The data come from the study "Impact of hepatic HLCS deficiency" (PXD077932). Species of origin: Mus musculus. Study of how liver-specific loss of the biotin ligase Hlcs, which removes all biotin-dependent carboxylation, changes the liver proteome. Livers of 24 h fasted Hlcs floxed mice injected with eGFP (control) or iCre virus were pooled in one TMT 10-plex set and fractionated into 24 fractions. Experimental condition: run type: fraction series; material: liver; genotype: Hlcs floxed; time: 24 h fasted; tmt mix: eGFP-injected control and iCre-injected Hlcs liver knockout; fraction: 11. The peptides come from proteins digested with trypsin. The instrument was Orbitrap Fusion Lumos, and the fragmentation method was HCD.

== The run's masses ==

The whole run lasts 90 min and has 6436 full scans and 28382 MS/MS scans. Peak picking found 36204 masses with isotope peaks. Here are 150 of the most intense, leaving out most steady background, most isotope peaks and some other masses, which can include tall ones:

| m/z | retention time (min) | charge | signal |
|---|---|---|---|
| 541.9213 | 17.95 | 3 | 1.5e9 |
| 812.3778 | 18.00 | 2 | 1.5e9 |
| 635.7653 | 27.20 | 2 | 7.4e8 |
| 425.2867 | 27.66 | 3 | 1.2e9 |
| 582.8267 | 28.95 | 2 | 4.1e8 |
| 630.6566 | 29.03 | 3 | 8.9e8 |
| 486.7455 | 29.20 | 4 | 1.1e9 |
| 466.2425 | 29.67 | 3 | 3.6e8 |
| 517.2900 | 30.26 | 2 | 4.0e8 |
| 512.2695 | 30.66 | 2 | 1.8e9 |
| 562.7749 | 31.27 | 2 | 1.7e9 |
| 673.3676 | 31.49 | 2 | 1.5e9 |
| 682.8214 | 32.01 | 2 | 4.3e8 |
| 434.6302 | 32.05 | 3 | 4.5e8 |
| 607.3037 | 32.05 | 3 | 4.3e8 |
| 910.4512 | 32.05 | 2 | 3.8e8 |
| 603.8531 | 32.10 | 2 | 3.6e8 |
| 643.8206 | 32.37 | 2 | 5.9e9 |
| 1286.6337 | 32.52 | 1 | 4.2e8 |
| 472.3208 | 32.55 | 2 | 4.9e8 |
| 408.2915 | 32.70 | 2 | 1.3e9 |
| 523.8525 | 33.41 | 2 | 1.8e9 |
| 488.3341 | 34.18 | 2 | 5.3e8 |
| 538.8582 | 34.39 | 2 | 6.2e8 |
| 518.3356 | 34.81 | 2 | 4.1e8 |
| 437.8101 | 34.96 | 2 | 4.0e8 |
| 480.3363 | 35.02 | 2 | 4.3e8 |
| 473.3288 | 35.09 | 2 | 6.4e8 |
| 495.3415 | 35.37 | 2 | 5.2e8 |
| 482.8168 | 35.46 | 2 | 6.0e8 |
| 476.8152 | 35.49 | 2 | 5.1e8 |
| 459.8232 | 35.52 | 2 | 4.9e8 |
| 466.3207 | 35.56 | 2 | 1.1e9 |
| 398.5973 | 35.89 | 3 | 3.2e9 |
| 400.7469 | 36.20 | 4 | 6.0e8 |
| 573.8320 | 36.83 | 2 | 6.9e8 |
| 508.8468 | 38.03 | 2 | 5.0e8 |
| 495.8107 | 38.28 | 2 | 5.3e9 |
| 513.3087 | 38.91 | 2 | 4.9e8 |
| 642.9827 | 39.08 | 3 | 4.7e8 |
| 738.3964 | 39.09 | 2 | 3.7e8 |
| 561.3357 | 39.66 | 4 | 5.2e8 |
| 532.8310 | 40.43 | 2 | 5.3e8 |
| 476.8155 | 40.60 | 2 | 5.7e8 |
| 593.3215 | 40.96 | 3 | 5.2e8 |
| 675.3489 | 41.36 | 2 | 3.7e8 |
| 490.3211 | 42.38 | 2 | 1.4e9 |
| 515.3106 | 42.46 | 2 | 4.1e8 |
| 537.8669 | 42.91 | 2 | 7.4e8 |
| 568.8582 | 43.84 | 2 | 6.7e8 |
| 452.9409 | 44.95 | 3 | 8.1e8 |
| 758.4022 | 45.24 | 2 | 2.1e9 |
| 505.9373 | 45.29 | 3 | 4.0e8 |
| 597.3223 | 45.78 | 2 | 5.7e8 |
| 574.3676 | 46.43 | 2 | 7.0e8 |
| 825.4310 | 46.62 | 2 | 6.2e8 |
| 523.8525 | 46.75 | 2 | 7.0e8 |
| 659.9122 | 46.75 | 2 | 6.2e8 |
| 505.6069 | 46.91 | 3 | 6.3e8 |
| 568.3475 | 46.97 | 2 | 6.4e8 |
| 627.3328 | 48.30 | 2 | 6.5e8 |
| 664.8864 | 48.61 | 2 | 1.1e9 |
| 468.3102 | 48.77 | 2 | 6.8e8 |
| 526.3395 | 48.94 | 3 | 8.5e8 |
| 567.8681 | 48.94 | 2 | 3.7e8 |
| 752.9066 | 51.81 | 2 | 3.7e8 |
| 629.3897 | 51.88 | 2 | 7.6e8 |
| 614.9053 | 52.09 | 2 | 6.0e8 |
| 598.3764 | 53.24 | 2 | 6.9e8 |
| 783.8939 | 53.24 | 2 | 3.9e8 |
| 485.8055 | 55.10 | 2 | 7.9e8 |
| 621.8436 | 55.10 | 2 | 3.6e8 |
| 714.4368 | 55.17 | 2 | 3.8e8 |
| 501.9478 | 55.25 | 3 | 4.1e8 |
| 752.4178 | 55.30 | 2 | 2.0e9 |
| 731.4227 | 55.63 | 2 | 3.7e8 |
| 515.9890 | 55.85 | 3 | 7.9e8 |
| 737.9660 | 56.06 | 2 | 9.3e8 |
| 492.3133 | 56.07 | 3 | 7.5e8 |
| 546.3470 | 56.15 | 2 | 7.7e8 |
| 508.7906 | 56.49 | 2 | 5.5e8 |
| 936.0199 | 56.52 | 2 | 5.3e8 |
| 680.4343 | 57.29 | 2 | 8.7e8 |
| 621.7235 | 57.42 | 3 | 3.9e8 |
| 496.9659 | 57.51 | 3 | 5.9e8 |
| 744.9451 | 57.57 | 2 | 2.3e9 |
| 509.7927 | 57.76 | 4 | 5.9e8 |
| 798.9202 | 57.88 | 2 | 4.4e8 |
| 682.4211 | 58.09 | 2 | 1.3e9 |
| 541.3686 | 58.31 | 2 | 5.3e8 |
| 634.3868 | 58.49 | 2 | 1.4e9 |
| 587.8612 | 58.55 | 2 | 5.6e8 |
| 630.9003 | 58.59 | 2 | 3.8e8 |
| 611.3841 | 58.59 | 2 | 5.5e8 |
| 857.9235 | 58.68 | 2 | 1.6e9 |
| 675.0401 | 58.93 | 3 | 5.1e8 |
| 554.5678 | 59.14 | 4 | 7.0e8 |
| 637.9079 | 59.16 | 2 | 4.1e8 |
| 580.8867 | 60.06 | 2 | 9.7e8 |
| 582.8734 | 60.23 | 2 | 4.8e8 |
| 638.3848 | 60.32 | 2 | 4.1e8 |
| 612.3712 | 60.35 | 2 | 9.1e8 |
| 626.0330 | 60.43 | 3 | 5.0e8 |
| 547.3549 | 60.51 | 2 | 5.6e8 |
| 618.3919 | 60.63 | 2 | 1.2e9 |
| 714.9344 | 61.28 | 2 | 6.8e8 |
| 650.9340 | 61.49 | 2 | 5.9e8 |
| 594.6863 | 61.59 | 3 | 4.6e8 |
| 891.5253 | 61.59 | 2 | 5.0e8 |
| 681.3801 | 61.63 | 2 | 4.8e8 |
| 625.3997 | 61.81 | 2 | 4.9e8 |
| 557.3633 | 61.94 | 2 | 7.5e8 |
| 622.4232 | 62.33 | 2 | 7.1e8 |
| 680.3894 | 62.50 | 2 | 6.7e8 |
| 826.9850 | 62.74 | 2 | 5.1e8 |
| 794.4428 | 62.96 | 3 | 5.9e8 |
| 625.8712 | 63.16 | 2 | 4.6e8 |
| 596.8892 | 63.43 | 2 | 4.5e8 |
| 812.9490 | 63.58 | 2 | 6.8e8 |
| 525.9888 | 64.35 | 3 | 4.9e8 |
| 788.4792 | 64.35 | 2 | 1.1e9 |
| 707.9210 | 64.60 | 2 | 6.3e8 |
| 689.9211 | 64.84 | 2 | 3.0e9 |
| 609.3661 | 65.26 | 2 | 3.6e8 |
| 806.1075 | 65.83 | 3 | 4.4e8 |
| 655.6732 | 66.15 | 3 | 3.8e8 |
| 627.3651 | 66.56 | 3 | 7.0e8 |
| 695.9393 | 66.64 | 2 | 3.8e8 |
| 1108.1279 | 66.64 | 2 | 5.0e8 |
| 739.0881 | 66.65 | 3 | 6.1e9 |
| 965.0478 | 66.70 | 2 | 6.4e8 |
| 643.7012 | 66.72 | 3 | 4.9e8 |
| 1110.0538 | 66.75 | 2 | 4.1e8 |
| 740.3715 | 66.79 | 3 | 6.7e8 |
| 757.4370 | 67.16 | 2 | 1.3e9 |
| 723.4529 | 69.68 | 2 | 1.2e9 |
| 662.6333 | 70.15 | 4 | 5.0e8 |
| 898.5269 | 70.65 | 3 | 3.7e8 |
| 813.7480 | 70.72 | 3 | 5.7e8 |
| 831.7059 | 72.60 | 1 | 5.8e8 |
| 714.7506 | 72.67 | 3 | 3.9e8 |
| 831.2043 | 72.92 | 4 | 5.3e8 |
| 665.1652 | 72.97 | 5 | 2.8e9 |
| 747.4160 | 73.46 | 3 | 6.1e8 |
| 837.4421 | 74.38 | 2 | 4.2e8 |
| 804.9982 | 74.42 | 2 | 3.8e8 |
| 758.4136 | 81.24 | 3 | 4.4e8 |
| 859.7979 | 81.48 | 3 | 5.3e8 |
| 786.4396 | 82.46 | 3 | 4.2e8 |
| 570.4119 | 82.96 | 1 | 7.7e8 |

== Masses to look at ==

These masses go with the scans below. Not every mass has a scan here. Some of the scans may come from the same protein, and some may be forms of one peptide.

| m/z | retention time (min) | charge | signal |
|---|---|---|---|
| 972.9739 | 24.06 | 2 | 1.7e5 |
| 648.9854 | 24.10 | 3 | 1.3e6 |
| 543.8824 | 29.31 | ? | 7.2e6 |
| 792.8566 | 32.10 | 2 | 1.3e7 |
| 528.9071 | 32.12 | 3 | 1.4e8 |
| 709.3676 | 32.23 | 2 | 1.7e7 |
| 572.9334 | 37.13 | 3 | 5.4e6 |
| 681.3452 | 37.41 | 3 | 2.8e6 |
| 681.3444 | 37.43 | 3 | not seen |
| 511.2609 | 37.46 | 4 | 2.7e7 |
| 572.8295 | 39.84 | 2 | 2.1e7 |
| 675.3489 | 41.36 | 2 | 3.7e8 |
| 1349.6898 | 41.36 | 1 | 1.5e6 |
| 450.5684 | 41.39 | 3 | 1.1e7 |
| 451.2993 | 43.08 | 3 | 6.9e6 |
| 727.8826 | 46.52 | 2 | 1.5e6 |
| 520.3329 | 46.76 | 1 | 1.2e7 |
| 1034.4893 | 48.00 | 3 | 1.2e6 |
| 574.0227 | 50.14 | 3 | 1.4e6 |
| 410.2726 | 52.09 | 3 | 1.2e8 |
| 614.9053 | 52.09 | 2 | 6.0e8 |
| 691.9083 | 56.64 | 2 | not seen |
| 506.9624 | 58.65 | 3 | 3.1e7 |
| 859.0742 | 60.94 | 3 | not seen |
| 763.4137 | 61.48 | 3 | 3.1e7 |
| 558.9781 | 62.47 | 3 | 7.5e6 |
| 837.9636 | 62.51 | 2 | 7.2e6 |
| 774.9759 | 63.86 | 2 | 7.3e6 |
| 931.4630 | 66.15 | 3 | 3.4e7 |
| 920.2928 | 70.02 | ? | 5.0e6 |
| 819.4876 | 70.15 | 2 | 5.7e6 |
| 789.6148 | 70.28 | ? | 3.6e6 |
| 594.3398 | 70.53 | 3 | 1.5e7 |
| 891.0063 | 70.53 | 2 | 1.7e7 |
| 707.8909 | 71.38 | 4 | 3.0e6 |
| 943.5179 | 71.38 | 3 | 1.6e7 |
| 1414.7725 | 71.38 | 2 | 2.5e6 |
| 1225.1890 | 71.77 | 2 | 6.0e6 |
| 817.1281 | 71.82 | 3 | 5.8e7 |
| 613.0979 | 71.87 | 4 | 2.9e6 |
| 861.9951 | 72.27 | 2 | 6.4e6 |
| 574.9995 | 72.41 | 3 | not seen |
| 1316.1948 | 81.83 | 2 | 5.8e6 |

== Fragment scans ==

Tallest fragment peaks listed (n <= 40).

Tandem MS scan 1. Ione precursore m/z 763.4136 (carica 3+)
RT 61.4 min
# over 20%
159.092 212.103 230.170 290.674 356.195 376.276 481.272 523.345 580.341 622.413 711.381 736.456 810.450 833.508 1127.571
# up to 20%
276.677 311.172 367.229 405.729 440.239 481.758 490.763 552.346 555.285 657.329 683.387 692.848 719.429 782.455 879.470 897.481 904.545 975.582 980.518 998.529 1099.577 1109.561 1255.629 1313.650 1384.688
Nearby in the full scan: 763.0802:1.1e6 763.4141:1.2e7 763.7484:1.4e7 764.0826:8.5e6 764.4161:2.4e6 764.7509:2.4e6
Labelled peaks: 376.276: y1 +K(+229.16) | 523.345: y2 +F | 622.413: y3 +V | 736.456: y4 +N | 833.508: y5 +P | 904.545: y6 +A | 975.582: y7 +A | 367.229: b1 +(+229.16)-H | 481.272: b2 +N | 580.341: b3 +V | 290.674: b3²⁺ | 711.381: b4 +M | 356.195: b4²⁺ | 810.450: b5 +V | 405.729: b5²⁺ | 897.481: b6 +S | 998.529: b7 +T | 1127.571: b8 +E | 1313.650: b9 +W | 657.329: b9²⁺ | 1384.688: b10 +A | 692.848: b10²⁺ | 719.429: y4-NH3 | 879.470: b6-H2O | 440.239: b6-H2O²⁺ | 980.518: b7-H2O | 490.763: b7-H2O²⁺ | 1109.561: b8-H2O | 555.285: b8-H2O²⁺ | 552.346: a3 | 683.387: a4 | 782.455: a5 | 1099.577: a8 | 212.103: int PN | 311.172: int PNV | 159.092: immonium W | 230.170: tag ion
Top hit: (+229.16)-HNVMVSTEWAAPNVFK(+229.16) 0.99
From: Methanethiol oxidase (Selenbp1, P17563) (or a close relative)

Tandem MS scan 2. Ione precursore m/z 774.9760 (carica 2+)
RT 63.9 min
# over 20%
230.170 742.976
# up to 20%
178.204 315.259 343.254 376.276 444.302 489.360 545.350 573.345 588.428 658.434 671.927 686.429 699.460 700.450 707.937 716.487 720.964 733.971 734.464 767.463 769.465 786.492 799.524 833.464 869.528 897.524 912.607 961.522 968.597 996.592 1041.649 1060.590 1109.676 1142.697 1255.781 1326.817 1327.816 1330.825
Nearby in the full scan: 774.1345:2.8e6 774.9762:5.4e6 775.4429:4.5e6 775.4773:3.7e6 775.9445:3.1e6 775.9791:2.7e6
Labelled peaks: 376.276: y1 +K(+229.16) | 489.360: y2 +L | 588.428: y3 +V | 716.487: y4 +Q | 343.254: b1 +(+229.16)-I | 444.302: b2 +T | 573.345: b3 +E | 686.429: b4 +L | 833.464: b5 +M(+15.99) | 961.522: b6 +Q | 1060.590: b7 +V | 699.460: y4-NH3 | 799.524: y5-CH4SO | 912.607: y6-CH4SO | 1041.649: y7-CH4SO | 1142.697: y8-CH4SO | 769.465: b5-CH4SO | 897.524: b6-CH4SO | 996.592: b7-CH4SO | 1109.676: b8-CH4SO | 315.259: a1 | 545.350: a3 | 658.434: a4 | 742.976: parent-CH4SO²⁺ | 230.170: tag ion
Top hit: (+229.16)-ITELM(+15.99)QVLK(+229.16) 0.99
From: ATP-binding cassette sub-family D member 3 (Abcd3, P55096)

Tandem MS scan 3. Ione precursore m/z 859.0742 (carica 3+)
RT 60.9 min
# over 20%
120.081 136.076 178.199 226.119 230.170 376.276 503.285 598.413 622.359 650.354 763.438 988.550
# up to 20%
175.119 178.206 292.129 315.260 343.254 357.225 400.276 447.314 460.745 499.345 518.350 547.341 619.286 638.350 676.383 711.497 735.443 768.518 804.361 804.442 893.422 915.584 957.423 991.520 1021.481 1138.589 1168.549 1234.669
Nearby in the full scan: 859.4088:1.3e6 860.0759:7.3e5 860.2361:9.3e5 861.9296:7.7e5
Labelled peaks: 175.119: y1 +R | 343.254: b1 +(+229.16)-I | 503.285: b2 +C(+57.02) | 650.354: b3 +F | 763.438: b4 +I | 988.550: b6 +PQ | 357.225: y3-CH4SO | 619.286: y5-CH4SO | 957.423: y8-CH4SO | 315.260: a1 | 622.359: a3 | 735.443: a4 | 226.119: int PQ | 292.129: int QY | 120.081: immonium F | 136.076: immonium Y | 230.170: tag ion
Top hit: (+229.16)-IC(+57.02)FIPQYQFQSNHM(+15.99)DM(+15.99)VR 0.90
From: 5-formyltetrahydrofolate cyclo-ligase (Mthfsl, L7N466)

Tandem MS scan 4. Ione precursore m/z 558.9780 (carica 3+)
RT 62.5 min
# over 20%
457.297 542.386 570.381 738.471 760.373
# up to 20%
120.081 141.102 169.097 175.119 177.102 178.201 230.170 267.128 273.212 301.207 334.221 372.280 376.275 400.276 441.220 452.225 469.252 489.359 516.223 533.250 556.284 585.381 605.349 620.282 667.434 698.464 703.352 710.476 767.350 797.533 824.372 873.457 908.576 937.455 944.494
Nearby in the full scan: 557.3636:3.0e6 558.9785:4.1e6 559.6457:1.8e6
Labelled peaks: 175.119: y1 +R | 533.250: y4 +PM(+15.99)N | 267.128: y4²⁺ | 620.282: y5 +S | 767.350: y6 +F | 824.372: y7 +G | 937.455: y8 +L | 301.207: b1 +(+229.16)-A | 400.276: b2 +V | 457.297: b3 +G | 570.381: b4 +I | 667.434: b5 +P | 738.471: b6 +A | 908.576: b8 +LG | 469.252: y4-CH4SO | 516.223: y4-NH3 | 556.284: y5-CH4SO | 703.352: y6-CH4SO | 760.373: y7-CH4SO | 873.457: y8-CH4SO | 944.494: y9-CH4SO | 273.212: a1 | 372.280: a2 | 542.386: a4 | 710.476: a6 | 141.102: int PA-CO | 169.097: int PA | 120.081: immonium F | 230.170: tag ion
Top hit: (+229.16)-AVGIPALGFSPM(+15.99)NR 0.99
From: Aminoacylase-1 (Acy1, Q99JW2)

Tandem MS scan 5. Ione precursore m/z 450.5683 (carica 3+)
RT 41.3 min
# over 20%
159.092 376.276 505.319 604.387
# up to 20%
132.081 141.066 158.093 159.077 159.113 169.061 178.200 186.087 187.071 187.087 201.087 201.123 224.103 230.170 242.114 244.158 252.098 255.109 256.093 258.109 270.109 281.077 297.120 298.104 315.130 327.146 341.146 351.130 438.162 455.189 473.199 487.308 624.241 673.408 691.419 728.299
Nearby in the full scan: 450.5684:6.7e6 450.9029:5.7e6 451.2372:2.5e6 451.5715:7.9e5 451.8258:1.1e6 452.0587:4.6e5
Labelled peaks: 376.276: y1 +K(+229.16) | 505.319: y2 +E | 604.387: y3 +V | 691.419: y4 +S | 186.087: b2 +NA | 315.130: b3 +E | 473.199: b5 +GT | 487.308: y2-H2O | 244.158: y2-H2O²⁺ | 673.408: y4-H2O | 169.061: b2-NH3 | 297.120: b3-H2O | 298.104: b3-NH3 | 455.189: b5-H2O | 728.299: b7-H2O | 158.093: a2 | 141.066: int GT-H2O | 159.077: int GT | 187.071: int EG | 201.087: int AE | 258.109: int AEG | 159.092: immonium W | 230.170: tag ion
Top hit: NAEGTWSVEK(+229.16) 0.99
From: Methanethiol oxidase (Selenbp1, P17563)

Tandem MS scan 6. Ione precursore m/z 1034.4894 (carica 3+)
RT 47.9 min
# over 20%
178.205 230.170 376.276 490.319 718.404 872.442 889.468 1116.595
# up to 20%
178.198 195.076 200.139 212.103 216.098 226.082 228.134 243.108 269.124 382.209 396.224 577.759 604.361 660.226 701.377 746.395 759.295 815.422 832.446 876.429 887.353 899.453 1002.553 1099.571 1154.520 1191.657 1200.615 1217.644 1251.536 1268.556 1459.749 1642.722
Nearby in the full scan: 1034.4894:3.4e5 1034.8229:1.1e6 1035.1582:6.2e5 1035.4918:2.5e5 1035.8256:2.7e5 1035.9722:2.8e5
Labelled peaks: 376.276: y1 +K(+229.16) | 490.319: y2 +N | 604.361: y3 +N | 718.404: y4 +N | 832.446: y5 +N | 889.468: y6 +G | 1002.553: y7 +I | 1116.595: y8 +N | 1217.644: y9 +T | 1459.749: y11 +NQ | 212.103: b2 +NP | 269.124: b3 +G | 382.209: b4 +I | 746.395: b7 +QVH | 1268.556: b11 | 1642.722: b14 +C(+57.02)TL | 701.377: y4-NH3 | 815.422: y5-NH3 | 872.442: y6-NH3 | 1099.571: y8-NH3 | 1200.615: y9-NH3 | 195.076: b2-NH3 | 1251.536: b11-NH3 | 200.139: int QV-CO | 216.098: int TN | 228.134: int QV | 243.108: int NQ | 396.224: int PGIQ | 230.170: tag ion
Top hit: NPGIQVHEDYDC(+57.02)TLNQTNIGNNNNK(+229.16) 0.99
From: Protein mono-ADP-ribosyltransferase PARP3 (Parp3, Q3ULW8)

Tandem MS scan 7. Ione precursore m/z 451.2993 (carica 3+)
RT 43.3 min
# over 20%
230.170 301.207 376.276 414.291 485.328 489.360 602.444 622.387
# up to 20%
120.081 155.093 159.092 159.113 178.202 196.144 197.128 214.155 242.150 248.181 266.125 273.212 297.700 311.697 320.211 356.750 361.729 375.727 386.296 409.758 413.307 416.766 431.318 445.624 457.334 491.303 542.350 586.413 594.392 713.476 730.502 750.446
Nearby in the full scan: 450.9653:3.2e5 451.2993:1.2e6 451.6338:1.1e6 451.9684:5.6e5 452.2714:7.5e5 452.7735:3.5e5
Labelled peaks: 376.276: y1 +K(+229.16) | 489.360: y2 +I | 602.444: y3 +L | 730.502: y4 +Q | 301.207: b1 +(+229.16)-A | 414.291: b2 +I | 485.328: b3 +A | 622.387: b4 +H | 311.697: b4²⁺ | 750.446: b5 +Q | 375.727: b5²⁺ | 713.476: y4-NH3 | 273.212: a1 | 386.296: a2 | 457.334: a3 | 594.392: a4 | 445.624: parent-NH3³⁺ | 214.155: int QL-CO | 242.150: int QL | 266.125: int HQ | 230.170: tag ion
Top hit: (+229.16)-AIAHQLIK(+229.16) 0.99
From: NAD-capped RNA hydrolase NUDT12 (Nudt12, Q9DCN1)

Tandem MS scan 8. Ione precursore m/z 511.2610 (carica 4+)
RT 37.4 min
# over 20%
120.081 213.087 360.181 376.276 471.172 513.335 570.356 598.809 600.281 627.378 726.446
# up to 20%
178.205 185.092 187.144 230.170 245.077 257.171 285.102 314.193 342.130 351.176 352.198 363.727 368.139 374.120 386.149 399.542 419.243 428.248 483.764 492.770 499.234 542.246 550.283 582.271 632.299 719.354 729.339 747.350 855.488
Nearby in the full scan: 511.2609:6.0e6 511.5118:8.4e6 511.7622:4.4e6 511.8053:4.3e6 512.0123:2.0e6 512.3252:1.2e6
Labelled peaks: 376.276: y1 +K(+229.16) | 513.335: y2 +H | 257.171: y2²⁺ | 570.356: y3 +G | 627.378: y4 +G | 314.193: y4²⁺ | 726.446: y5 +V | 363.727: y5²⁺ | 855.488: y6 +E | 428.248: y6²⁺ | 492.770: y7²⁺ +E | 550.283: y8²⁺ +D | 598.809: y9²⁺ +P | 399.542: y9³⁺ | 352.198: b3 +TIH | 499.234: b4 +M(+15.99) | 600.281: b5 +T | 747.350: b6 +F | 419.243: y6-H2O²⁺ | 483.764: y7-H2O²⁺ | 582.271: b5-H2O | 729.339: b6-H2O | 187.144: a2 | 719.354: a6 | 185.092: int PD-CO | 213.087: int PD | 245.077: int DE | 285.102: int HM(+15.99) | 342.130: int PDE | 351.176: int VGGH | 368.139: int HM(+15.99)T-H2O | 374.120: int DEE | 386.149: int HM(+15.99)T | 471.172: int PDEE | 120.081: immonium F | 230.170: tag ion
Top hit: TIHM(+15.99)TFVPDEEVGGHK(+229.16) 0.99
From: Aminoacylase-1 (Acy1, Q99JW2)

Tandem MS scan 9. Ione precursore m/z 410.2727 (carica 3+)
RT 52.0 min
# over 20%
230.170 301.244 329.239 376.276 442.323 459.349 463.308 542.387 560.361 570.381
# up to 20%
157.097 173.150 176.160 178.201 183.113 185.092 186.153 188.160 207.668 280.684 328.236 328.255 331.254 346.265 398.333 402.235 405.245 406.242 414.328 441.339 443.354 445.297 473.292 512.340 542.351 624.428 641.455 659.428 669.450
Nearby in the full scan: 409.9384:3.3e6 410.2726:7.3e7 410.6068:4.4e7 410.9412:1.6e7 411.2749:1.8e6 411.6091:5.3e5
Labelled peaks: 376.276: y1 +K(+229.16) | 463.308: y2 +S | 560.361: y3 +P | 280.684: y3²⁺ | 659.428: y4 +V | 329.239: b1 +(+229.16)-V | 442.323: b2 +I | 570.381: b3 +Q | 669.450: b4 +V | 445.297: y2-H2O | 542.351: y3-H2O | 301.244: a1 | 414.328: a2 | 542.387: a3 | 641.455: a4 | 157.097: int PS-CO | 185.092: int PS | 230.170: tag ion
Top hit: (+229.16)-VIQVPSK(+229.16) 0.99
From: Methanethiol oxidase (Selenbp1, P17563) (or a close relative)

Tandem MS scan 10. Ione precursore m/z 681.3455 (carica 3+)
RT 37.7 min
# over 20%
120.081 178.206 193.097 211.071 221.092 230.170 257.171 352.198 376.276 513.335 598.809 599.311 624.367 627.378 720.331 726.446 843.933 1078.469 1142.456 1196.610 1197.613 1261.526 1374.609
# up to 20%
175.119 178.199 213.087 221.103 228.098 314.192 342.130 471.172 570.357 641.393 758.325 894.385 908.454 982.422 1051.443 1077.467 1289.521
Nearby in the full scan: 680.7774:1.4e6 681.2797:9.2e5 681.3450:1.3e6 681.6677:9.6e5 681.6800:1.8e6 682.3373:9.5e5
Same neutral mass as scan 8, in a different charge state and at about the same time. The peaks in common include scan 8's y1, y2, y2²⁺, y3, y4, y4²⁺, y5 and y9²⁺.
Labelled peaks: 376.276: y1 +K(+229.16) | 513.335: y2 +H | 257.171: y2²⁺ | 570.357: y3 +G | 627.378: y4 +G | 314.192: y4²⁺ | 726.446: y5 +V | 1196.610: y9 | 598.809: y9²⁺ | 352.198: b3 +TIH | 213.087: int PD | 342.130: int PDE | 471.172: int PDEE | 120.081: immonium F | 230.170: tag ion | 599.311: y9²⁺+i | 1197.613: y9+i
Top hit: TIHM(+15.99)TFVPDEEVGGHK(+229.16) 0.90
From: Aminoacylase-1 (Acy1, Q99JW2)

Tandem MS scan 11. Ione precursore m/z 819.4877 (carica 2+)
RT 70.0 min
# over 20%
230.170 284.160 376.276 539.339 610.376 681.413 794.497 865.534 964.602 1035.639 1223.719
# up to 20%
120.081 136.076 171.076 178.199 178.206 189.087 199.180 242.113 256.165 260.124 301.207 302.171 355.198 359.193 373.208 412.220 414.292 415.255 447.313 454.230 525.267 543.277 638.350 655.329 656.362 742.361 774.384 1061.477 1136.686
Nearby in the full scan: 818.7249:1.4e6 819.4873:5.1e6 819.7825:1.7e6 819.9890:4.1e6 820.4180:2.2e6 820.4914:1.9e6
Labelled peaks: 376.276: y1 +K(+229.16) | 539.339: y2 +Y | 610.376: y3 +A | 681.413: y4 +A | 794.497: y5 +L | 865.534: y6 +A | 964.602: y7 +V | 1035.639: y8 +A | 1136.686: y9 +T | 1223.719: y10 +S | 189.087: b2 +ST | 302.171: b3 +L | 415.255: b4 +I | 171.076: b2-H2O | 284.160: b3-H2O | 656.362: b7-H2O | 242.113: int STA-H2O | 256.165: int ALA | 260.124: int STA | 359.193: int STAV | 373.208: int ISTA | 136.076: immonium Y | 230.170: tag ion
Top hit: STLISTAVALAAYK(+229.16) 0.99
From: Xanthine dehydrogenase/oxidase (Xdh, Q00519)

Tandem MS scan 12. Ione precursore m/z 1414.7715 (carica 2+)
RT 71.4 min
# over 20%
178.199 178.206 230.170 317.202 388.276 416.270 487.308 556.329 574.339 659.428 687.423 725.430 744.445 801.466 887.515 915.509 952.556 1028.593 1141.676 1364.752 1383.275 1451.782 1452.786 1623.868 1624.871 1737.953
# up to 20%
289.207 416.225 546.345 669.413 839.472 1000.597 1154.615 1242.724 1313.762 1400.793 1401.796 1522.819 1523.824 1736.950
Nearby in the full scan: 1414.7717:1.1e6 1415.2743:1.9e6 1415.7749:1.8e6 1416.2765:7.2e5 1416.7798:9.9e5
Labelled peaks: 317.202: b1 +(+229.16)-S | 416.270: b2 +V | 487.308: b3 +A | 574.339: b4 +S | 687.423: b5 +I | 744.445: b6 +G | 801.466: b7 +G | 915.509: b8 +N | 1028.593: b9 +I | 1141.676: b10 +I | 1242.724: b11 +T | 1313.762: b12 +A | 1400.793: b13 +S | 416.225: y4-CH4SO | 725.430: y7-CH4SO | 839.472: y8-CH4SO | 952.556: y9-CH4SO | 1154.615: y11-CH4SO | 1364.752: y13-CH4SO | 1451.782: y14-CH4SO | 1522.819: y15-CH4SO | 1623.868: y16-CH4SO | 1736.950: y17-CH4SO | 556.329: b4-H2O | 669.413: b5-H2O | 289.207: a1 | 388.276: a2 | 546.345: a4 | 659.428: a5 | 887.515: a8 | 1000.597: a9 | 230.170: tag ion | 1401.796: b13+i | 1452.786: y14-CH4SO+i | 1523.824: y15-CH4SO+i | 1624.871: y16-CH4SO+i | 1737.953: y17-CH4SO+i
Top hit: (+229.16)-SVASIGGNIITASPISDLNPVLM(+15.99)ASR 0.99
From: Xanthine dehydrogenase/oxidase (Xdh, Q00519)

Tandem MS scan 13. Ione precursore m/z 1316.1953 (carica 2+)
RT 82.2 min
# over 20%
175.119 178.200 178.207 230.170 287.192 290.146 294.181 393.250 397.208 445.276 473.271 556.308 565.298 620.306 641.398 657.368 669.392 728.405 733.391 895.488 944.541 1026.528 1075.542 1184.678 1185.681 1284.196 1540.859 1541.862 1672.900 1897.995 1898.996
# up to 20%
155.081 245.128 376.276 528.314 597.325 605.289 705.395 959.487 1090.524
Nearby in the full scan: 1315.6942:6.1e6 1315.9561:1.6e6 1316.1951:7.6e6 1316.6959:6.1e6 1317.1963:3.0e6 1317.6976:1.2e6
Labelled peaks: 175.119: y1 +R | 290.146: y2 +D | 605.289: y5 +SLD | 944.541: y8 +ILL | 1540.859: y14 | 1897.995: y17 +PEM | 287.192: b1 +(+229.16)-G | 473.271: b2 +W | 620.306: b3 +M(+15.99) | 733.391: b4 +L | 959.487: b6 +PE | 1090.524: b7 +M | 556.308: b3-CH4SO | 669.392: b4-CH4SO | 895.488: b6-CH4SO | 1026.528: b7-CH4SO | 445.276: a2 | 705.395: a4 | 597.325: int PGLITD | 230.170: tag ion | 1541.862: y14+i | 1898.996: y17+i
Top hit: (+229.16)-GWM(+15.99)LPEMPGLITDILLSLDDR as its M+1 isotope 0.99
From: Methanethiol oxidase (Selenbp1, P17563) (or a close relative)

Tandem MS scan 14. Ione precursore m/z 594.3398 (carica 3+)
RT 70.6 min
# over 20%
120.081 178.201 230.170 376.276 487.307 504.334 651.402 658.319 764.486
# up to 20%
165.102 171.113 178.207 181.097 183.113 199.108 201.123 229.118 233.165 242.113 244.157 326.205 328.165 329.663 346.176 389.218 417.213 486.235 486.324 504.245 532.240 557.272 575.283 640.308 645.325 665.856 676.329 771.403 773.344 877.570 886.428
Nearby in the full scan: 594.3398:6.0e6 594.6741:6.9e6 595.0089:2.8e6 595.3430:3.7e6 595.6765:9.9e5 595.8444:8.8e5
Labelled peaks: 376.276: y1 +K(+229.16) | 504.334: y2 +Q | 651.402: y3 +F | 326.205: y3²⁺ | 764.486: y4 +L | 877.570: y5 +L | 229.118: b2 +LD | 645.325: b6 | 486.324: y2-H2O | 487.307: y2-NH3 | 244.157: y2-NH3²⁺ | 886.428: b9-H2O | 201.123: a2 | 171.113: int PT-CO | 181.097: int PT-H2O | 199.108: int PT | 328.165: int PTF-H2O | 346.176: int PTF | 389.218: int LFQ | 417.213: int PTFA | 504.245: int PTFAS | 575.283: int PTFASA | 120.081: immonium F | 230.170: tag ion
Top hit: LDPTFASATLLFQK(+229.16) 0.99
From: Xanthine dehydrogenase/oxidase (Xdh, Q00519)

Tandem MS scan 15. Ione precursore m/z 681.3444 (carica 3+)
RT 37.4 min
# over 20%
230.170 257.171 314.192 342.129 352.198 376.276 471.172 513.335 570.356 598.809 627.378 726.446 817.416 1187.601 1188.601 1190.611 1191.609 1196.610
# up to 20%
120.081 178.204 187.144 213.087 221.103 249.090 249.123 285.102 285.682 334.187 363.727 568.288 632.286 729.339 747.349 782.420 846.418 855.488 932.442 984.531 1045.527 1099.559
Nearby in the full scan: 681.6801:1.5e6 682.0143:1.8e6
The same precursor as scan 10 and at about the same time. Shared peaks include scan 10's y2, y2²⁺, y3, y4, y4²⁺, y5, y9 and y9²⁺.
Labelled peaks: 376.276: y1 +K(+229.16) | 513.335: y2 +H | 257.171: y2²⁺ | 570.356: y3 +G | 285.682: y3²⁺ | 627.378: y4 +G | 314.192: y4²⁺ | 726.446: y5 +V | 363.727: y5²⁺ | 855.488: y6 +E | 984.531: y7 +E | 1099.559: y8 +D | 1196.610: y9 +P | 598.809: y9²⁺ | 352.198: b3 +TIH | 747.349: b6 +M(+15.99)TF | 846.418: b7 +V | 334.187: b3-H2O | 729.339: b6-H2O | 782.420: b7-CH4SO | 187.144: a2 | 213.087: int PD | 249.090: int M(+15.99)T | 249.123: int TF | 285.102: int HM(+15.99) | 342.129: int PDE | 471.172: int PDEE | 120.081: immonium F | 230.170: tag ion
Top hit: TIHM(+15.99)TFVPDEEVGGHK(+229.16) 0.99
From: Aminoacylase-1 (Acy1, Q99JW2)

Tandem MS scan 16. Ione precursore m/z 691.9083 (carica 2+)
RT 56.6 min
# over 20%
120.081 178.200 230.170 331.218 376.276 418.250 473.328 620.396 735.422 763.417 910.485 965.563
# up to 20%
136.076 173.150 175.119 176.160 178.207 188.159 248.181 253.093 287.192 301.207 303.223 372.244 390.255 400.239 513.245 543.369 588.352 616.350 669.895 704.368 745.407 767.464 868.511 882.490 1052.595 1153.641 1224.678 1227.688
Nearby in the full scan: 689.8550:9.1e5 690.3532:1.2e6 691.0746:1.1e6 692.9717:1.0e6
Labelled peaks: 376.276: y1 +K(+229.16) | 473.328: y2 +P | 620.396: y3 +F | 767.464: y4 +F | 868.511: y5 +T | 965.563: y6 +P | 1052.595: y7 +S | 331.218: b1 +(+229.16)-T | 418.250: b2 +S | 616.350: b4 +PT | 763.417: b5 +F | 910.485: b6 +F | 400.239: b2-H2O | 745.407: b5-H2O | 303.223: a1 | 390.255: a2 | 588.352: a4 | 735.422: a5 | 882.490: a6 | 120.081: immonium F | 230.170: tag ion
Top hit: (+229.16)-TSPTFFPK(+229.16) 0.99
From: Lysosomal alpha-glucosidase (Gaa, P70699)

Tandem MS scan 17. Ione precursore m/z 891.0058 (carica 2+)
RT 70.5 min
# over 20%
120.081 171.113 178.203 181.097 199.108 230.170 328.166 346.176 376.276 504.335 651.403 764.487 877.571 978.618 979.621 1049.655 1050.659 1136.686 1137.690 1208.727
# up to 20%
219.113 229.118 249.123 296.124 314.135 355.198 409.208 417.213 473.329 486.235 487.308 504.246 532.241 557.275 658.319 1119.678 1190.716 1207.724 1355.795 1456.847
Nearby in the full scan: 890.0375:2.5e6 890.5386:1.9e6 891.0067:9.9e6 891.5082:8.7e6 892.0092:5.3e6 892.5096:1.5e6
The same neutral mass as scan 14, at another charge and at about the same time. The peaks in common include that scan's b2, y1, y2, y3, y4 and y5.
Labelled peaks: 376.276: y1 +K(+229.16) | 504.335: y2 +Q | 651.403: y3 +F | 764.487: y4 +L | 877.571: y5 +L | 978.618: y6 +T | 1049.655: y7 +A | 1136.686: y8 +S | 1207.724: y9 +A | 229.118: b2 +LD | 487.308: y2-NH3 | 409.208: b4-H2O | 171.113: int PT-CO | 181.097: int PT-H2O | 199.108: int PT | 219.113: int FA | 249.123: int TF | 296.124: int DPT-H2O | 314.135: int DPT | 328.166: int PTF-H2O | 346.176: int PTF | 417.213: int PTFA | 504.246: int PTFAS | 120.081: immonium F | 230.170: tag ion | 979.621: y6+i | 1050.659: y7+i
Top hit: LDPTFASATLLFQK(+229.16) 0.99
From: Xanthine dehydrogenase/oxidase (Xdh, Q00519)

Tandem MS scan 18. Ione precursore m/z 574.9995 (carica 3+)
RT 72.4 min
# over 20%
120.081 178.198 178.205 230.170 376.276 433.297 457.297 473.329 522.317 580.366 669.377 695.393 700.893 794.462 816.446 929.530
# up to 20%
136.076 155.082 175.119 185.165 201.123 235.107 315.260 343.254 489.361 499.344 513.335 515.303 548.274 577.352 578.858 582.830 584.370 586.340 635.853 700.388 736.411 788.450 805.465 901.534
Labelled peaks: 376.276: y1 +K(+229.16) | 433.297: y2 +G | 580.366: y3 +F | 695.393: y4 +D | 794.462: y5 +V | 343.254: b1 +(+229.16)-L | 457.297: b2 +N | 669.377: b4 +PN(+0.98) | 816.446: b5 +F | 929.530: b6 +L | 315.260: a1 | 788.450: a5 | 901.534: a6 | 120.081: immonium F | 230.170: tag ion
Top hit: (+229.16)-LNPN(+0.98)FLVDFGK(+229.16) 0.98
From: Methanethiol oxidase (Selenbp1, P17563) (or a close relative)

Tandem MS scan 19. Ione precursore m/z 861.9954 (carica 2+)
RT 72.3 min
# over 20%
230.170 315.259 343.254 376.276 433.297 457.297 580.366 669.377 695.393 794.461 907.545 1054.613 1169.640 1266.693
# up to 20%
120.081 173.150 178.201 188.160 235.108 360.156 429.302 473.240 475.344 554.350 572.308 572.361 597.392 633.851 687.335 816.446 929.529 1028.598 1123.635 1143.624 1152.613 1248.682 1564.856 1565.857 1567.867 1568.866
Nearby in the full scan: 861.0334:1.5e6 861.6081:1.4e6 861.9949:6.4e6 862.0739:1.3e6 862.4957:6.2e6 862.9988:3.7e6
Same neutral mass as scan 18, in a different charge state and at about the same time. Recurring here: that scan's b4, b5, b6, y1, y2, y3, y4 and y5.
Labelled peaks: 376.276: y1 +K(+229.16) | 433.297: y2 +G | 580.366: y3 +F | 695.393: y4 +D | 794.461: y5 +V | 907.545: y6 +L | 1054.613: y7 +F | 1169.640: y8 +N(+0.98) | 1266.693: y9 +P | 633.851: y9²⁺ | 343.254: b1 +(+229.16)-L | 457.297: b2 +N | 554.350: b3 +P | 669.377: b4 +N(+0.98) | 816.446: b5 +F | 929.529: b6 +L | 1028.598: b7 +V | 1143.624: b8 +D | 1152.613: y8-NH3 | 1248.682: y9-H2O | 315.259: a1 | 429.302: a2 | 360.156: int PN(+0.98)F | 473.240: int PN(+0.98)FL | 572.308: int PN(+0.98)FLV | 687.335: int PN(+0.98)FLVD | 120.081: immonium F | 230.170: tag ion
Top hit: (+229.16)-LNPN(+0.98)FLVDFGK(+229.16) 0.99
From: Methanethiol oxidase (Selenbp1, P17563) (or a close relative)

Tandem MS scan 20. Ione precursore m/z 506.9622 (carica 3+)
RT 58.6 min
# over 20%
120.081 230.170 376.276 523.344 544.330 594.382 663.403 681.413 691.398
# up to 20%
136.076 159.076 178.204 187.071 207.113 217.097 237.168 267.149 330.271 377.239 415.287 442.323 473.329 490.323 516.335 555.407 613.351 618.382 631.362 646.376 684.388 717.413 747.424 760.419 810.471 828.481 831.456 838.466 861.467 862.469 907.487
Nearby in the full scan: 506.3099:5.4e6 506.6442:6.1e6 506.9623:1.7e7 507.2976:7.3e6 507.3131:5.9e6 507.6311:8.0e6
Labelled peaks: 376.276: y1 +K(+229.16) | 523.344: y2 +F | 594.382: y3 +A | 681.413: y4 +S | 828.481: y5 +F | 415.287: b2 +K(+229.16)G | 544.330: b3 +E | 691.398: b4 +F | 838.466: b5 +F | 663.403: y4-H2O | 810.471: y5-H2O | 907.487: b6-H2O | 330.271: a1 | 516.335: a3 | 159.076: int SA | 187.071: int GE | 120.081: immonium F | 230.170: tag ion
Top hit: K(+229.16)GEFFSAFK(+229.16) 0.90; alternatively (+229.16)-KGEFFSAFK(+229.16) 0.05
These differ only in where the modification sits.
From: Xanthine dehydrogenase/oxidase (Xdh, Q00519)

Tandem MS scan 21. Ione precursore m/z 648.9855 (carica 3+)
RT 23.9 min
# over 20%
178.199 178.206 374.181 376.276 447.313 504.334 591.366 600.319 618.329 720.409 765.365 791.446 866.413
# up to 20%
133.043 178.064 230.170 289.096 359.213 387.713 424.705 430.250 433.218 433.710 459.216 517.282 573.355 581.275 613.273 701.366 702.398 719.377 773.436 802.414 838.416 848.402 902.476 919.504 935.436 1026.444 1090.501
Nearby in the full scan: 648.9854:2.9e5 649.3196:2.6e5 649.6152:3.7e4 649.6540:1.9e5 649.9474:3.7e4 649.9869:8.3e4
Labelled peaks: 376.276: y1 +K(+229.16) | 447.313: y2 +A | 504.334: y3 +G | 591.366: y4 +S | 720.409: y5 +E | 791.446: y6 +A | 919.504: y7 +Q | 359.213: b1 +(+229.16)-E | 430.250: b2 +A | 517.282: b3 +S | 618.329: b4 +T | 765.365: b5 +M(+15.99) | 866.413: b6 +T | 1026.444: b7 +C(+57.02) | 573.355: y4-H2O | 702.398: y5-H2O | 773.436: y6-H2O | 387.713: y6-NH3²⁺ | 902.476: y7-NH3 | 600.319: b4-H2O | 701.366: b5-CH4SO | 802.414: b6-CH4SO | 848.402: b6-H2O | 1090.501: b8-CH4SO | 838.416: a6 | 289.096: int C(+57.02)Q | 133.043: immonium C(cam) | 230.170: tag ion
Top hit: (+229.16)-EASTM(+15.99)TC(+57.02)QAESGAK(+229.16) 0.99
From: G protein-regulated inducer of neurite outgrowth 3 (Gprin3, Q8BWS5)

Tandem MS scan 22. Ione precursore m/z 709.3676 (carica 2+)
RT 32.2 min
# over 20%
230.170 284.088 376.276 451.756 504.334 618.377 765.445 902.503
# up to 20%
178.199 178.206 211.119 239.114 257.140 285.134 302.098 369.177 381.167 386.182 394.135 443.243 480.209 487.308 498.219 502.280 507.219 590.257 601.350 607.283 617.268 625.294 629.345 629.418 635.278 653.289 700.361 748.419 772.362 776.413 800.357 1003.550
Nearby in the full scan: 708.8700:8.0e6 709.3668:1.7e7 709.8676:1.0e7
Labelled peaks: 376.276: y1 +K(+229.16) | 504.334: y2 +Q | 618.377: y3 +N | 765.445: y4 +F | 902.503: y5 +H | 451.756: y5²⁺ | 1003.550: y6 +T | 502.280: y6²⁺ | 302.098: b3 +EGD | 653.289: b6 +LTH | 800.357: b7 +F | 487.308: y2-NH3 | 601.350: y3-NH3 | 748.419: y4-NH3 | 443.243: y5-NH3²⁺ | 284.088: b3-H2O | 498.219: b5-H2O | 635.278: b6-H2O | 625.294: a6 | 772.362: a7 | 700.361: parent-H2O²⁺ | 211.119: int TH-CO | 239.114: int TH | 257.140: int HF-CO | 285.134: int HF | 386.182: int THF | 230.170: tag ion
Top hit: EGDLTHFNQK(+229.16) 0.99
From: Xanthine dehydrogenase/oxidase (Xdh, Q00519)

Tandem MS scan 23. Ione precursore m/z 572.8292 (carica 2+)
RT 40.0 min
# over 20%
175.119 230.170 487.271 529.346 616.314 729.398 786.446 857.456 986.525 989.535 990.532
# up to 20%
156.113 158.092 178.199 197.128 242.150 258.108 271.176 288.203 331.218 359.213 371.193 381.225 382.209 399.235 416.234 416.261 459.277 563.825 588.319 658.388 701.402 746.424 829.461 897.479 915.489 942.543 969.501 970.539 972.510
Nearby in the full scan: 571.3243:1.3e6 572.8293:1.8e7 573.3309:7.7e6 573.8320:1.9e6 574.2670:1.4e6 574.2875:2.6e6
Labelled peaks: 175.119: y1 +R | 288.203: y2 +L | 416.261: y3 +Q | 529.346: y4 +L | 658.388: y5 +E | 786.446: y7 +GA | 359.213: b1 +(+229.16)-E | 416.234: b2 +G | 487.271: b3 +A | 616.314: b4 +E | 729.398: b5 +L | 857.456: b6 +Q | 970.539: b7 +L | 158.092: y1-NH3 | 271.176: y2-NH3 | 399.235: y3-NH3 | 331.218: a1 | 459.277: a3 | 588.319: a4 | 701.402: a5 | 829.461: a6 | 942.543: a7 | 563.825: parent-H2O²⁺ | 242.150: int LQ | 258.108: int GAE | 371.193: int ELQ | 230.170: tag ion
Top hit: (+229.16)-EGAELQLR 0.99
From: Lysosomal alpha-glucosidase (Gaa, P70699)

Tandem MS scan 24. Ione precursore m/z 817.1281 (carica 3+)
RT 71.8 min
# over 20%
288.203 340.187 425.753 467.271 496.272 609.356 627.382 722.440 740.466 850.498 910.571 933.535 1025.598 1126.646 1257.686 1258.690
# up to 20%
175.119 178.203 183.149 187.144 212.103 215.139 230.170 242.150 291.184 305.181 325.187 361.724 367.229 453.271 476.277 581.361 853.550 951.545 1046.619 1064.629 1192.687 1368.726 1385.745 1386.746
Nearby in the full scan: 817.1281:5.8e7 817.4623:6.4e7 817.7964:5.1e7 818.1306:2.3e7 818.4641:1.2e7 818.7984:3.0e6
Labelled peaks: 175.119: y1 +R | 288.203: y2 +I | 627.382: y5 +PLE | 740.466: y6 +I | 853.550: y7 +L | 910.571: y8 +G | 1025.598: y9 +D | 1126.646: y10 +T | 1257.686: y11 +M | 1385.745: y12 +Q | 367.229: b1 +(+229.16)-H | 496.272: b2 +E | 609.356: b3 +I | 305.181: b3²⁺ | 722.440: b4 +I | 361.724: b4²⁺ | 850.498: b5 +Q | 425.753: b5²⁺ | 951.545: b6 +T | 476.277: b6²⁺ | 1064.629: b7 +L | 1192.687: b8 +Q | 1368.726: y12-NH3 | 933.535: b6-H2O | 467.271: b6-H2O²⁺ | 1046.619: b7-H2O | 581.361: a3 | 187.144: int TL-CO | 215.139: int TL | 242.150: int IQ | 340.187: int PLE | 453.271: int IPLE | 230.170: tag ion | 1258.690: y11+i | 1386.746: y12+i
Top hit: (+229.16)-HEIIQTLQMTDGLIPLEIR 0.99
From: Methanethiol oxidase (Selenbp1, P17563) (or a close relative)

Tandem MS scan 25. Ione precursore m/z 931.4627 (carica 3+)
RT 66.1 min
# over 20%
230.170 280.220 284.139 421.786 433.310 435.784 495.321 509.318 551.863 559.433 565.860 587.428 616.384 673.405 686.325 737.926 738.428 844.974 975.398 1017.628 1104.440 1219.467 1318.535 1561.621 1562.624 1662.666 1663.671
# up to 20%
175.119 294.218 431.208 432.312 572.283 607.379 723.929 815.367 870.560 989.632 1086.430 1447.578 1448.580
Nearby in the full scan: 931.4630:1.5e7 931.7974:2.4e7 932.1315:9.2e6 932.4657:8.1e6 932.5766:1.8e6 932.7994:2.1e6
Labelled peaks: 175.119: y1 +R | 572.283: y4 +YFS | 686.325: y5 +N | 815.367: y6 +E | 975.398: y7 +C(+57.02) | 1104.440: y8 +E | 1219.467: y9 +D | 1318.535: y10 +V | 1447.578: y11 +E | 1561.621: y12 +N | 1662.666: y13 +T | 587.428: b1 +(+229.16)-K(+229.16) | 294.218: b1²⁺ | 870.560: b3 +PW | 435.784: b3²⁺ | 1017.628: b4 +F | 509.318: b4²⁺ | 565.860: b5²⁺ +L | 616.384: b6²⁺ +T | 673.405: b7²⁺ +N | 737.926: b8²⁺ +E | 844.974: b10²⁺ +VD | 1086.430: y8-H2O | 607.379: b6-H2O²⁺ | 559.433: a1 | 989.632: a4 | 284.139: int PW | 431.208: int PWF | 230.170: tag ion | 738.428: b8²⁺+i | 1448.580: y11+i | 1562.624: y12+i | 1663.671: y13+i
Top hit: (+229.16)-K(+229.16)PWFLTNEVDEC(+57.02)ENYFSR 0.99
From: NAD-capped RNA hydrolase NUDT12 (Nudt12, Q9DCN1)

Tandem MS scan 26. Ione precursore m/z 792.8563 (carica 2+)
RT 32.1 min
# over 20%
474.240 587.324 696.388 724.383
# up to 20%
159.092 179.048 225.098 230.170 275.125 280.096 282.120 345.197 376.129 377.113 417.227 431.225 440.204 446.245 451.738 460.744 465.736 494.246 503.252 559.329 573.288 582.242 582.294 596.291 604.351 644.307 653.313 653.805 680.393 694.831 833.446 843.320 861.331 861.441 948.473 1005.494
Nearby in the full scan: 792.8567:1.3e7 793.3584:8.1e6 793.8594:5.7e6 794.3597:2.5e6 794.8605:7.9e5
Labelled peaks: 179.048: y1 +C(+57.02) | 280.096: y2 +T | 861.331: y7 | 345.197: b1 +(+229.16)-D | 474.240: b2 +E | 587.324: b3 +L | 724.383: b4 +H | 861.441: b5 +H | 431.225: b5²⁺ | 948.473: b6 +S | 1005.494: b7 +G | 503.252: b7²⁺ | 596.291: b8²⁺ +W | 653.313: b9²⁺ +N | 376.129: y3-H2O | 377.113: y3-NH3 | 843.320: y7-H2O | 465.736: b6-H2O²⁺ | 494.246: b7-H2O²⁺ | 644.307: b9-H2O²⁺ | 694.831: b10-H2O²⁺ | 446.245: a2 | 559.329: a3 | 696.388: a4 | 833.446: a5 | 225.098: int HS | 275.125: int HH | 282.120: int HSG | 159.092: immonium W | 230.170: tag ion
Top hit: (+229.16)-DELHHSGWNTC(+57.02) 0.99
From: Methanethiol oxidase (Selenbp1, P17563) (or a close relative)

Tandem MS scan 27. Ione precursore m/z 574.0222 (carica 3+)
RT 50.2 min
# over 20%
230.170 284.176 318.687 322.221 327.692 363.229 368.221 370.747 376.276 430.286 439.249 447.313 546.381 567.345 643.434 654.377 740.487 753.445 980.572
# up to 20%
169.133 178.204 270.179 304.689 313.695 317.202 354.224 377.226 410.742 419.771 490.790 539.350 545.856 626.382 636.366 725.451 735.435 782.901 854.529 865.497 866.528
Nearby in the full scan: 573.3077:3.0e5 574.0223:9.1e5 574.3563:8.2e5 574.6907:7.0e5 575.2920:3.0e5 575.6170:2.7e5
Labelled peaks: 376.276: y1 +K(+229.16) | 447.313: y2 +A | 546.381: y3 +V | 643.434: y4 +P | 322.221: y4²⁺ | 740.487: y5 +P | 370.747: y5²⁺ | 854.529: y6 +N | 317.202: b1 +(+229.16)-S | 430.286: b2 +L | 567.345: b3 +H | 284.176: b3²⁺ | 654.377: b4 +S | 327.692: b4²⁺ | 753.445: b5 +V | 377.226: b5²⁺ | 866.528: b6 +I | 980.572: b7 +N | 490.790: b7²⁺ | 636.366: b4-H2O | 318.687: b4-H2O²⁺ | 735.435: b5-H2O | 368.221: b5-H2O²⁺ | 539.350: a3 | 626.382: a4 | 725.451: a5 | 230.170: tag ion
Top hit: (+229.16)-SLHSVINPPVAK(+229.16) 0.99
From: Ribosome-releasing factor 2, mitochondrial (Gfm2, Q8R2Q4)

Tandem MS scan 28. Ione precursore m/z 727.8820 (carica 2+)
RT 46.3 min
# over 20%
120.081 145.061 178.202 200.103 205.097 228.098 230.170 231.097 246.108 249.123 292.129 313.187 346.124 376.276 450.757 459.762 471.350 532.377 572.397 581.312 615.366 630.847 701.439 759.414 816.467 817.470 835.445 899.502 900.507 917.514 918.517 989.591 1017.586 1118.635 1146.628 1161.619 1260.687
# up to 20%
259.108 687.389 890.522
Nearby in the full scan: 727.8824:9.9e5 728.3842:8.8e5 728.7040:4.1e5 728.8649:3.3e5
Labelled peaks: 471.350: b2 +K(+229.16)I | 572.397: b3 +T | 701.439: b4 +E | 816.467: b5 +D | 917.514: b6 +T | 145.061: y2-H2O | 292.129: y3-H2O | 899.502: b6-H2O | 346.124: int TED | 120.081: immonium F | 230.170: tag ion
Top hit: K(+229.16)ITEDTVEFGS 0.75
From: ATP-binding cassette sub-family D member 3 (Abcd3, P55096), if the peptide is right

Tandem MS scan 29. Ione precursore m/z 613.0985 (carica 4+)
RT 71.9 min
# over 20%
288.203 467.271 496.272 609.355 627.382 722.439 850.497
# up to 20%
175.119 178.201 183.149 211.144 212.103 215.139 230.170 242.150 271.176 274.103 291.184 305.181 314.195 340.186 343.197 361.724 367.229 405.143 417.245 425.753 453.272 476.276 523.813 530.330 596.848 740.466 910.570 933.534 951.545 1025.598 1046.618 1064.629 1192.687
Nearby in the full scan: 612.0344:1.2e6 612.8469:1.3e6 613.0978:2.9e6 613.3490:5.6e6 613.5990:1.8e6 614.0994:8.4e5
The same neutral mass as scan 24, in a different charge state and at about the same time. Shared peaks include scan 24's b7, b8, y1, y2, y5, y6, y8 and y9.
Labelled peaks: 175.119: y1 +R | 288.203: y2 +I | 417.245: y3 +E | 530.330: y4 +L | 627.382: y5 +P | 314.195: y5²⁺ | 740.466: y6 +I | 910.570: y8 +GL | 1025.598: y9 +D | 367.229: b1 +(+229.16)-H | 496.272: b2 +E | 609.355: b3 +I | 305.181: b3²⁺ | 722.439: b4 +I | 361.724: b4²⁺ | 850.497: b5 +Q | 425.753: b5²⁺ | 951.545: b6 +T | 476.276: b6²⁺ | 1064.629: b7 +L | 1192.687: b8 +Q | 596.848: b8²⁺ | 271.176: y2-NH3 | 933.534: b6-H2O | 467.271: b6-H2O²⁺ | 1046.618: b7-H2O | 523.813: b7-H2O²⁺ | 183.149: int IP-CO | 211.144: int IP | 215.139: int TL | 242.150: int IQ | 274.103: int TDG | 340.186: int PLE | 343.197: int IQT | 405.143: int MTDG | 453.272: int IPLE | 230.170: tag ion
Top hit: (+229.16)-HEIIQTLQMTDGLIPLEIR 0.99
From: Methanethiol oxidase (Selenbp1, P17563) (or a close relative)

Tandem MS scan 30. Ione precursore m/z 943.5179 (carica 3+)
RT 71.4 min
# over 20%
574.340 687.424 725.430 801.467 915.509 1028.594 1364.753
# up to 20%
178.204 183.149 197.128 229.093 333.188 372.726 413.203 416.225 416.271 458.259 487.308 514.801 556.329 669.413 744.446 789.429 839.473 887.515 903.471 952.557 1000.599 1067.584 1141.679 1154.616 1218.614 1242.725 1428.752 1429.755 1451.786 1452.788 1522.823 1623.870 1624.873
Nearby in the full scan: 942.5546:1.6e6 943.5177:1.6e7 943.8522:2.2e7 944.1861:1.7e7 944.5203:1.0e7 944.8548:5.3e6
Same neutral mass as scan 12, in a different charge state and at about the same time. The peaks in common include scan 12's b4, b5, b6, b7, b8, b9, b10 and b11.
Labelled peaks: 333.188: y3 +ASR | 789.429: y7 | 903.471: y8 +N | 1218.614: y11 +SDL | 1428.752: y13 +PI | 416.271: b2 +(+229.16)-SV | 487.308: b3 +A | 574.340: b4 +S | 687.424: b5 +I | 744.446: b6 +G | 801.467: b7 +G | 915.509: b8 +N | 1028.594: b9 +I | 1141.679: b10 +I | 1242.725: b11 +T | 416.225: y4-CH4SO | 725.430: y7-CH4SO | 839.473: y8-CH4SO | 952.557: y9-CH4SO | 1067.584: y10-CH4SO | 1154.616: y11-CH4SO | 1364.753: y13-CH4SO | 1451.786: y14-CH4SO | 1522.823: y15-CH4SO | 1623.870: y16-CH4SO | 556.329: b4-H2O | 669.413: b5-H2O | 887.515: a8 | 1000.599: a9 | 197.128: int PV | 229.093: int GGN | 413.203: int PISD | 1429.755: y13+i | 1452.788: y14-CH4SO+i | 1624.873: y16-CH4SO+i
Top hit: (+229.16)-SVASIGGNIITASPISDLNPVLM(+15.99)ASR 0.99
From: Xanthine dehydrogenase/oxidase (Xdh, Q00519)

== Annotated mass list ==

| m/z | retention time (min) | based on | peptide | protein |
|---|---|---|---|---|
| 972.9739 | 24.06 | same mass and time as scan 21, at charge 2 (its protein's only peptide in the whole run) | (+229.16)-EASTM(+15.99)TC(+57.02)QAESGAK(+229.16) | Gprin3 (rests on one peptide) |
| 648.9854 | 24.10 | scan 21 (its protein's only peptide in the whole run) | (+229.16)-EASTM(+15.99)TC(+57.02)QAESGAK(+229.16) | Gprin3 (rests on one peptide) |
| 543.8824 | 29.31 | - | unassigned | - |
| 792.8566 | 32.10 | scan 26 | (+229.16)-DELHHSGWNTC(+57.02) | Selenbp1 (or a close relative) |
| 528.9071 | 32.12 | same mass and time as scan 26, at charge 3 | (+229.16)-DELHHSGWNTC(+57.02) | Selenbp1 (or a close relative) |
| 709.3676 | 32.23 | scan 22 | EGDLTHFNQK(+229.16) | Xdh |
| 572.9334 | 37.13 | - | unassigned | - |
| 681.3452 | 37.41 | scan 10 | TIHM(+15.99)TFVPDEEVGGHK(+229.16) | Acy1 |
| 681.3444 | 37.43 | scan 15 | TIHM(+15.99)TFVPDEEVGGHK(+229.16) | Acy1 |
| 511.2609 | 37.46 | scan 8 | TIHM(+15.99)TFVPDEEVGGHK(+229.16) | Acy1 |
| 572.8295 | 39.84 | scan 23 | (+229.16)-EGAELQLR | Gaa |
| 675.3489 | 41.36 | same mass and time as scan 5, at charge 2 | NAEGTWSVEK(+229.16) | Selenbp1 |
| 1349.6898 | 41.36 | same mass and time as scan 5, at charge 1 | NAEGTWSVEK(+229.16) | Selenbp1 |
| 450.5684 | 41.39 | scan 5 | NAEGTWSVEK(+229.16) | Selenbp1 |
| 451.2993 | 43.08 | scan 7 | (+229.16)-AIAHQLIK(+229.16) | Nudt12 |
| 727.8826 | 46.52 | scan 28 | K(+229.16)ITEDTVEFGS (uncertain) | Abcd3, if the peptide is right |
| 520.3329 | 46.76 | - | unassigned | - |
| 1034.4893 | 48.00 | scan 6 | NPGIQVHEDYDC(+57.02)TLNQTNIGNNNNK(+229.16) | Parp3 |
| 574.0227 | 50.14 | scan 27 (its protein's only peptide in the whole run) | (+229.16)-SLHSVINPPVAK(+229.16) | Gfm2 (rests on one peptide) |
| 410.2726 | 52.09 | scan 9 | (+229.16)-VIQVPSK(+229.16) | Selenbp1 (or a close relative) |
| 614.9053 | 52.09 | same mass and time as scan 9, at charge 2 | (+229.16)-VIQVPSK(+229.16) | Selenbp1 (or a close relative) |
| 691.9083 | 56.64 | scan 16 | (+229.16)-TSPTFFPK(+229.16) | Gaa |
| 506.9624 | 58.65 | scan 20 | K(+229.16)GEFFSAFK(+229.16) (site uncertain) | Xdh |
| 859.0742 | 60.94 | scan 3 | (+229.16)-IC(+57.02)FIPQYQFQSNHM(+15.99)DM(+15.99)VR | Mthfsl |
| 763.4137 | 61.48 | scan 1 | (+229.16)-HNVMVSTEWAAPNVFK(+229.16) | Selenbp1 (or a close relative) |
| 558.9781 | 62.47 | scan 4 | (+229.16)-AVGIPALGFSPM(+15.99)NR | Acy1 |
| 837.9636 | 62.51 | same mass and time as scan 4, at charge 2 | (+229.16)-AVGIPALGFSPM(+15.99)NR | Acy1 |
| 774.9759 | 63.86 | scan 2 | (+229.16)-ITELM(+15.99)QVLK(+229.16) | Abcd3 |
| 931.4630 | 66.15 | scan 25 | (+229.16)-K(+229.16)PWFLTNEVDEC(+57.02)ENYFSR | Nudt12 |
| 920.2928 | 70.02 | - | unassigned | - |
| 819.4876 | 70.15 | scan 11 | STLISTAVALAAYK(+229.16) | Xdh |
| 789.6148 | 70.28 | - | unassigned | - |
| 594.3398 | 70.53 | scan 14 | LDPTFASATLLFQK(+229.16) | Xdh |
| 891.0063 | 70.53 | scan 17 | LDPTFASATLLFQK(+229.16) | Xdh |
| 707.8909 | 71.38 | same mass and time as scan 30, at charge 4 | (+229.16)-SVASIGGNIITASPISDLNPVLM(+15.99)ASR | Xdh |
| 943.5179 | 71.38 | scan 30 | (+229.16)-SVASIGGNIITASPISDLNPVLM(+15.99)ASR | Xdh |
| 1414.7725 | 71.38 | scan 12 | (+229.16)-SVASIGGNIITASPISDLNPVLM(+15.99)ASR | Xdh |
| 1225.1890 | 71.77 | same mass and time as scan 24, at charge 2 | (+229.16)-HEIIQTLQMTDGLIPLEIR | Selenbp1 (or a close relative) |
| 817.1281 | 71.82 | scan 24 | (+229.16)-HEIIQTLQMTDGLIPLEIR | Selenbp1 (or a close relative) |
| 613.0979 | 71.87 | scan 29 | (+229.16)-HEIIQTLQMTDGLIPLEIR | Selenbp1 (or a close relative) |
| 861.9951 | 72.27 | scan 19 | (+229.16)-LNPN(+0.98)FLVDFGK(+229.16) | Selenbp1 (or a close relative) |
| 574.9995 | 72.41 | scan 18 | (+229.16)-LNPN(+0.98)FLVDFGK(+229.16) | Selenbp1 (or a close relative) |
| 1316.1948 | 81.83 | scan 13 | (+229.16)-GWM(+15.99)LPEMPGLITDILLSLDDR as its M+1 isotope | Selenbp1 (or a close relative) |

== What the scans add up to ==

- Scans 1, 5, 9, 13, 18, 19, 24, 26 and 29: 7 peptides of Methanethiol oxidase (Selenbp1, P17563). These scans cover residues 70-80, 196-211, 236-254, 280-296, 300-320 and 438-448 of its 472 residues. 6 of the peptides could also come from a close relative.
- Scans 4, 8, 10 and 15: 2 peptides of Aminoacylase-1 (Acy1, Q99JW2). These scans cover residues 138-153 and 354-367 of its 408 residues.
- Scans 7 and 25: 2 peptides of NAD-capped RNA hydrolase NUDT12 (Nudt12, Q9DCN1). These scans cover residues 106-123 and 446-453 of its 462 residues.
- Scans 11, 12, 14, 17, 20, 22 and 30: 5 peptides of Xanthine dehydrogenase/oxidase (Xdh, Q00519). These scans cover residues 346-371, 416-424, 541-554, 808-821 and 952-961 of its 1335 residues.
- Scans 16 and 23: 2 peptides of Lysosomal alpha-glucosidase (Gaa, P70699). These scans cover residues 155-162 and 896-903 of its 953 residues.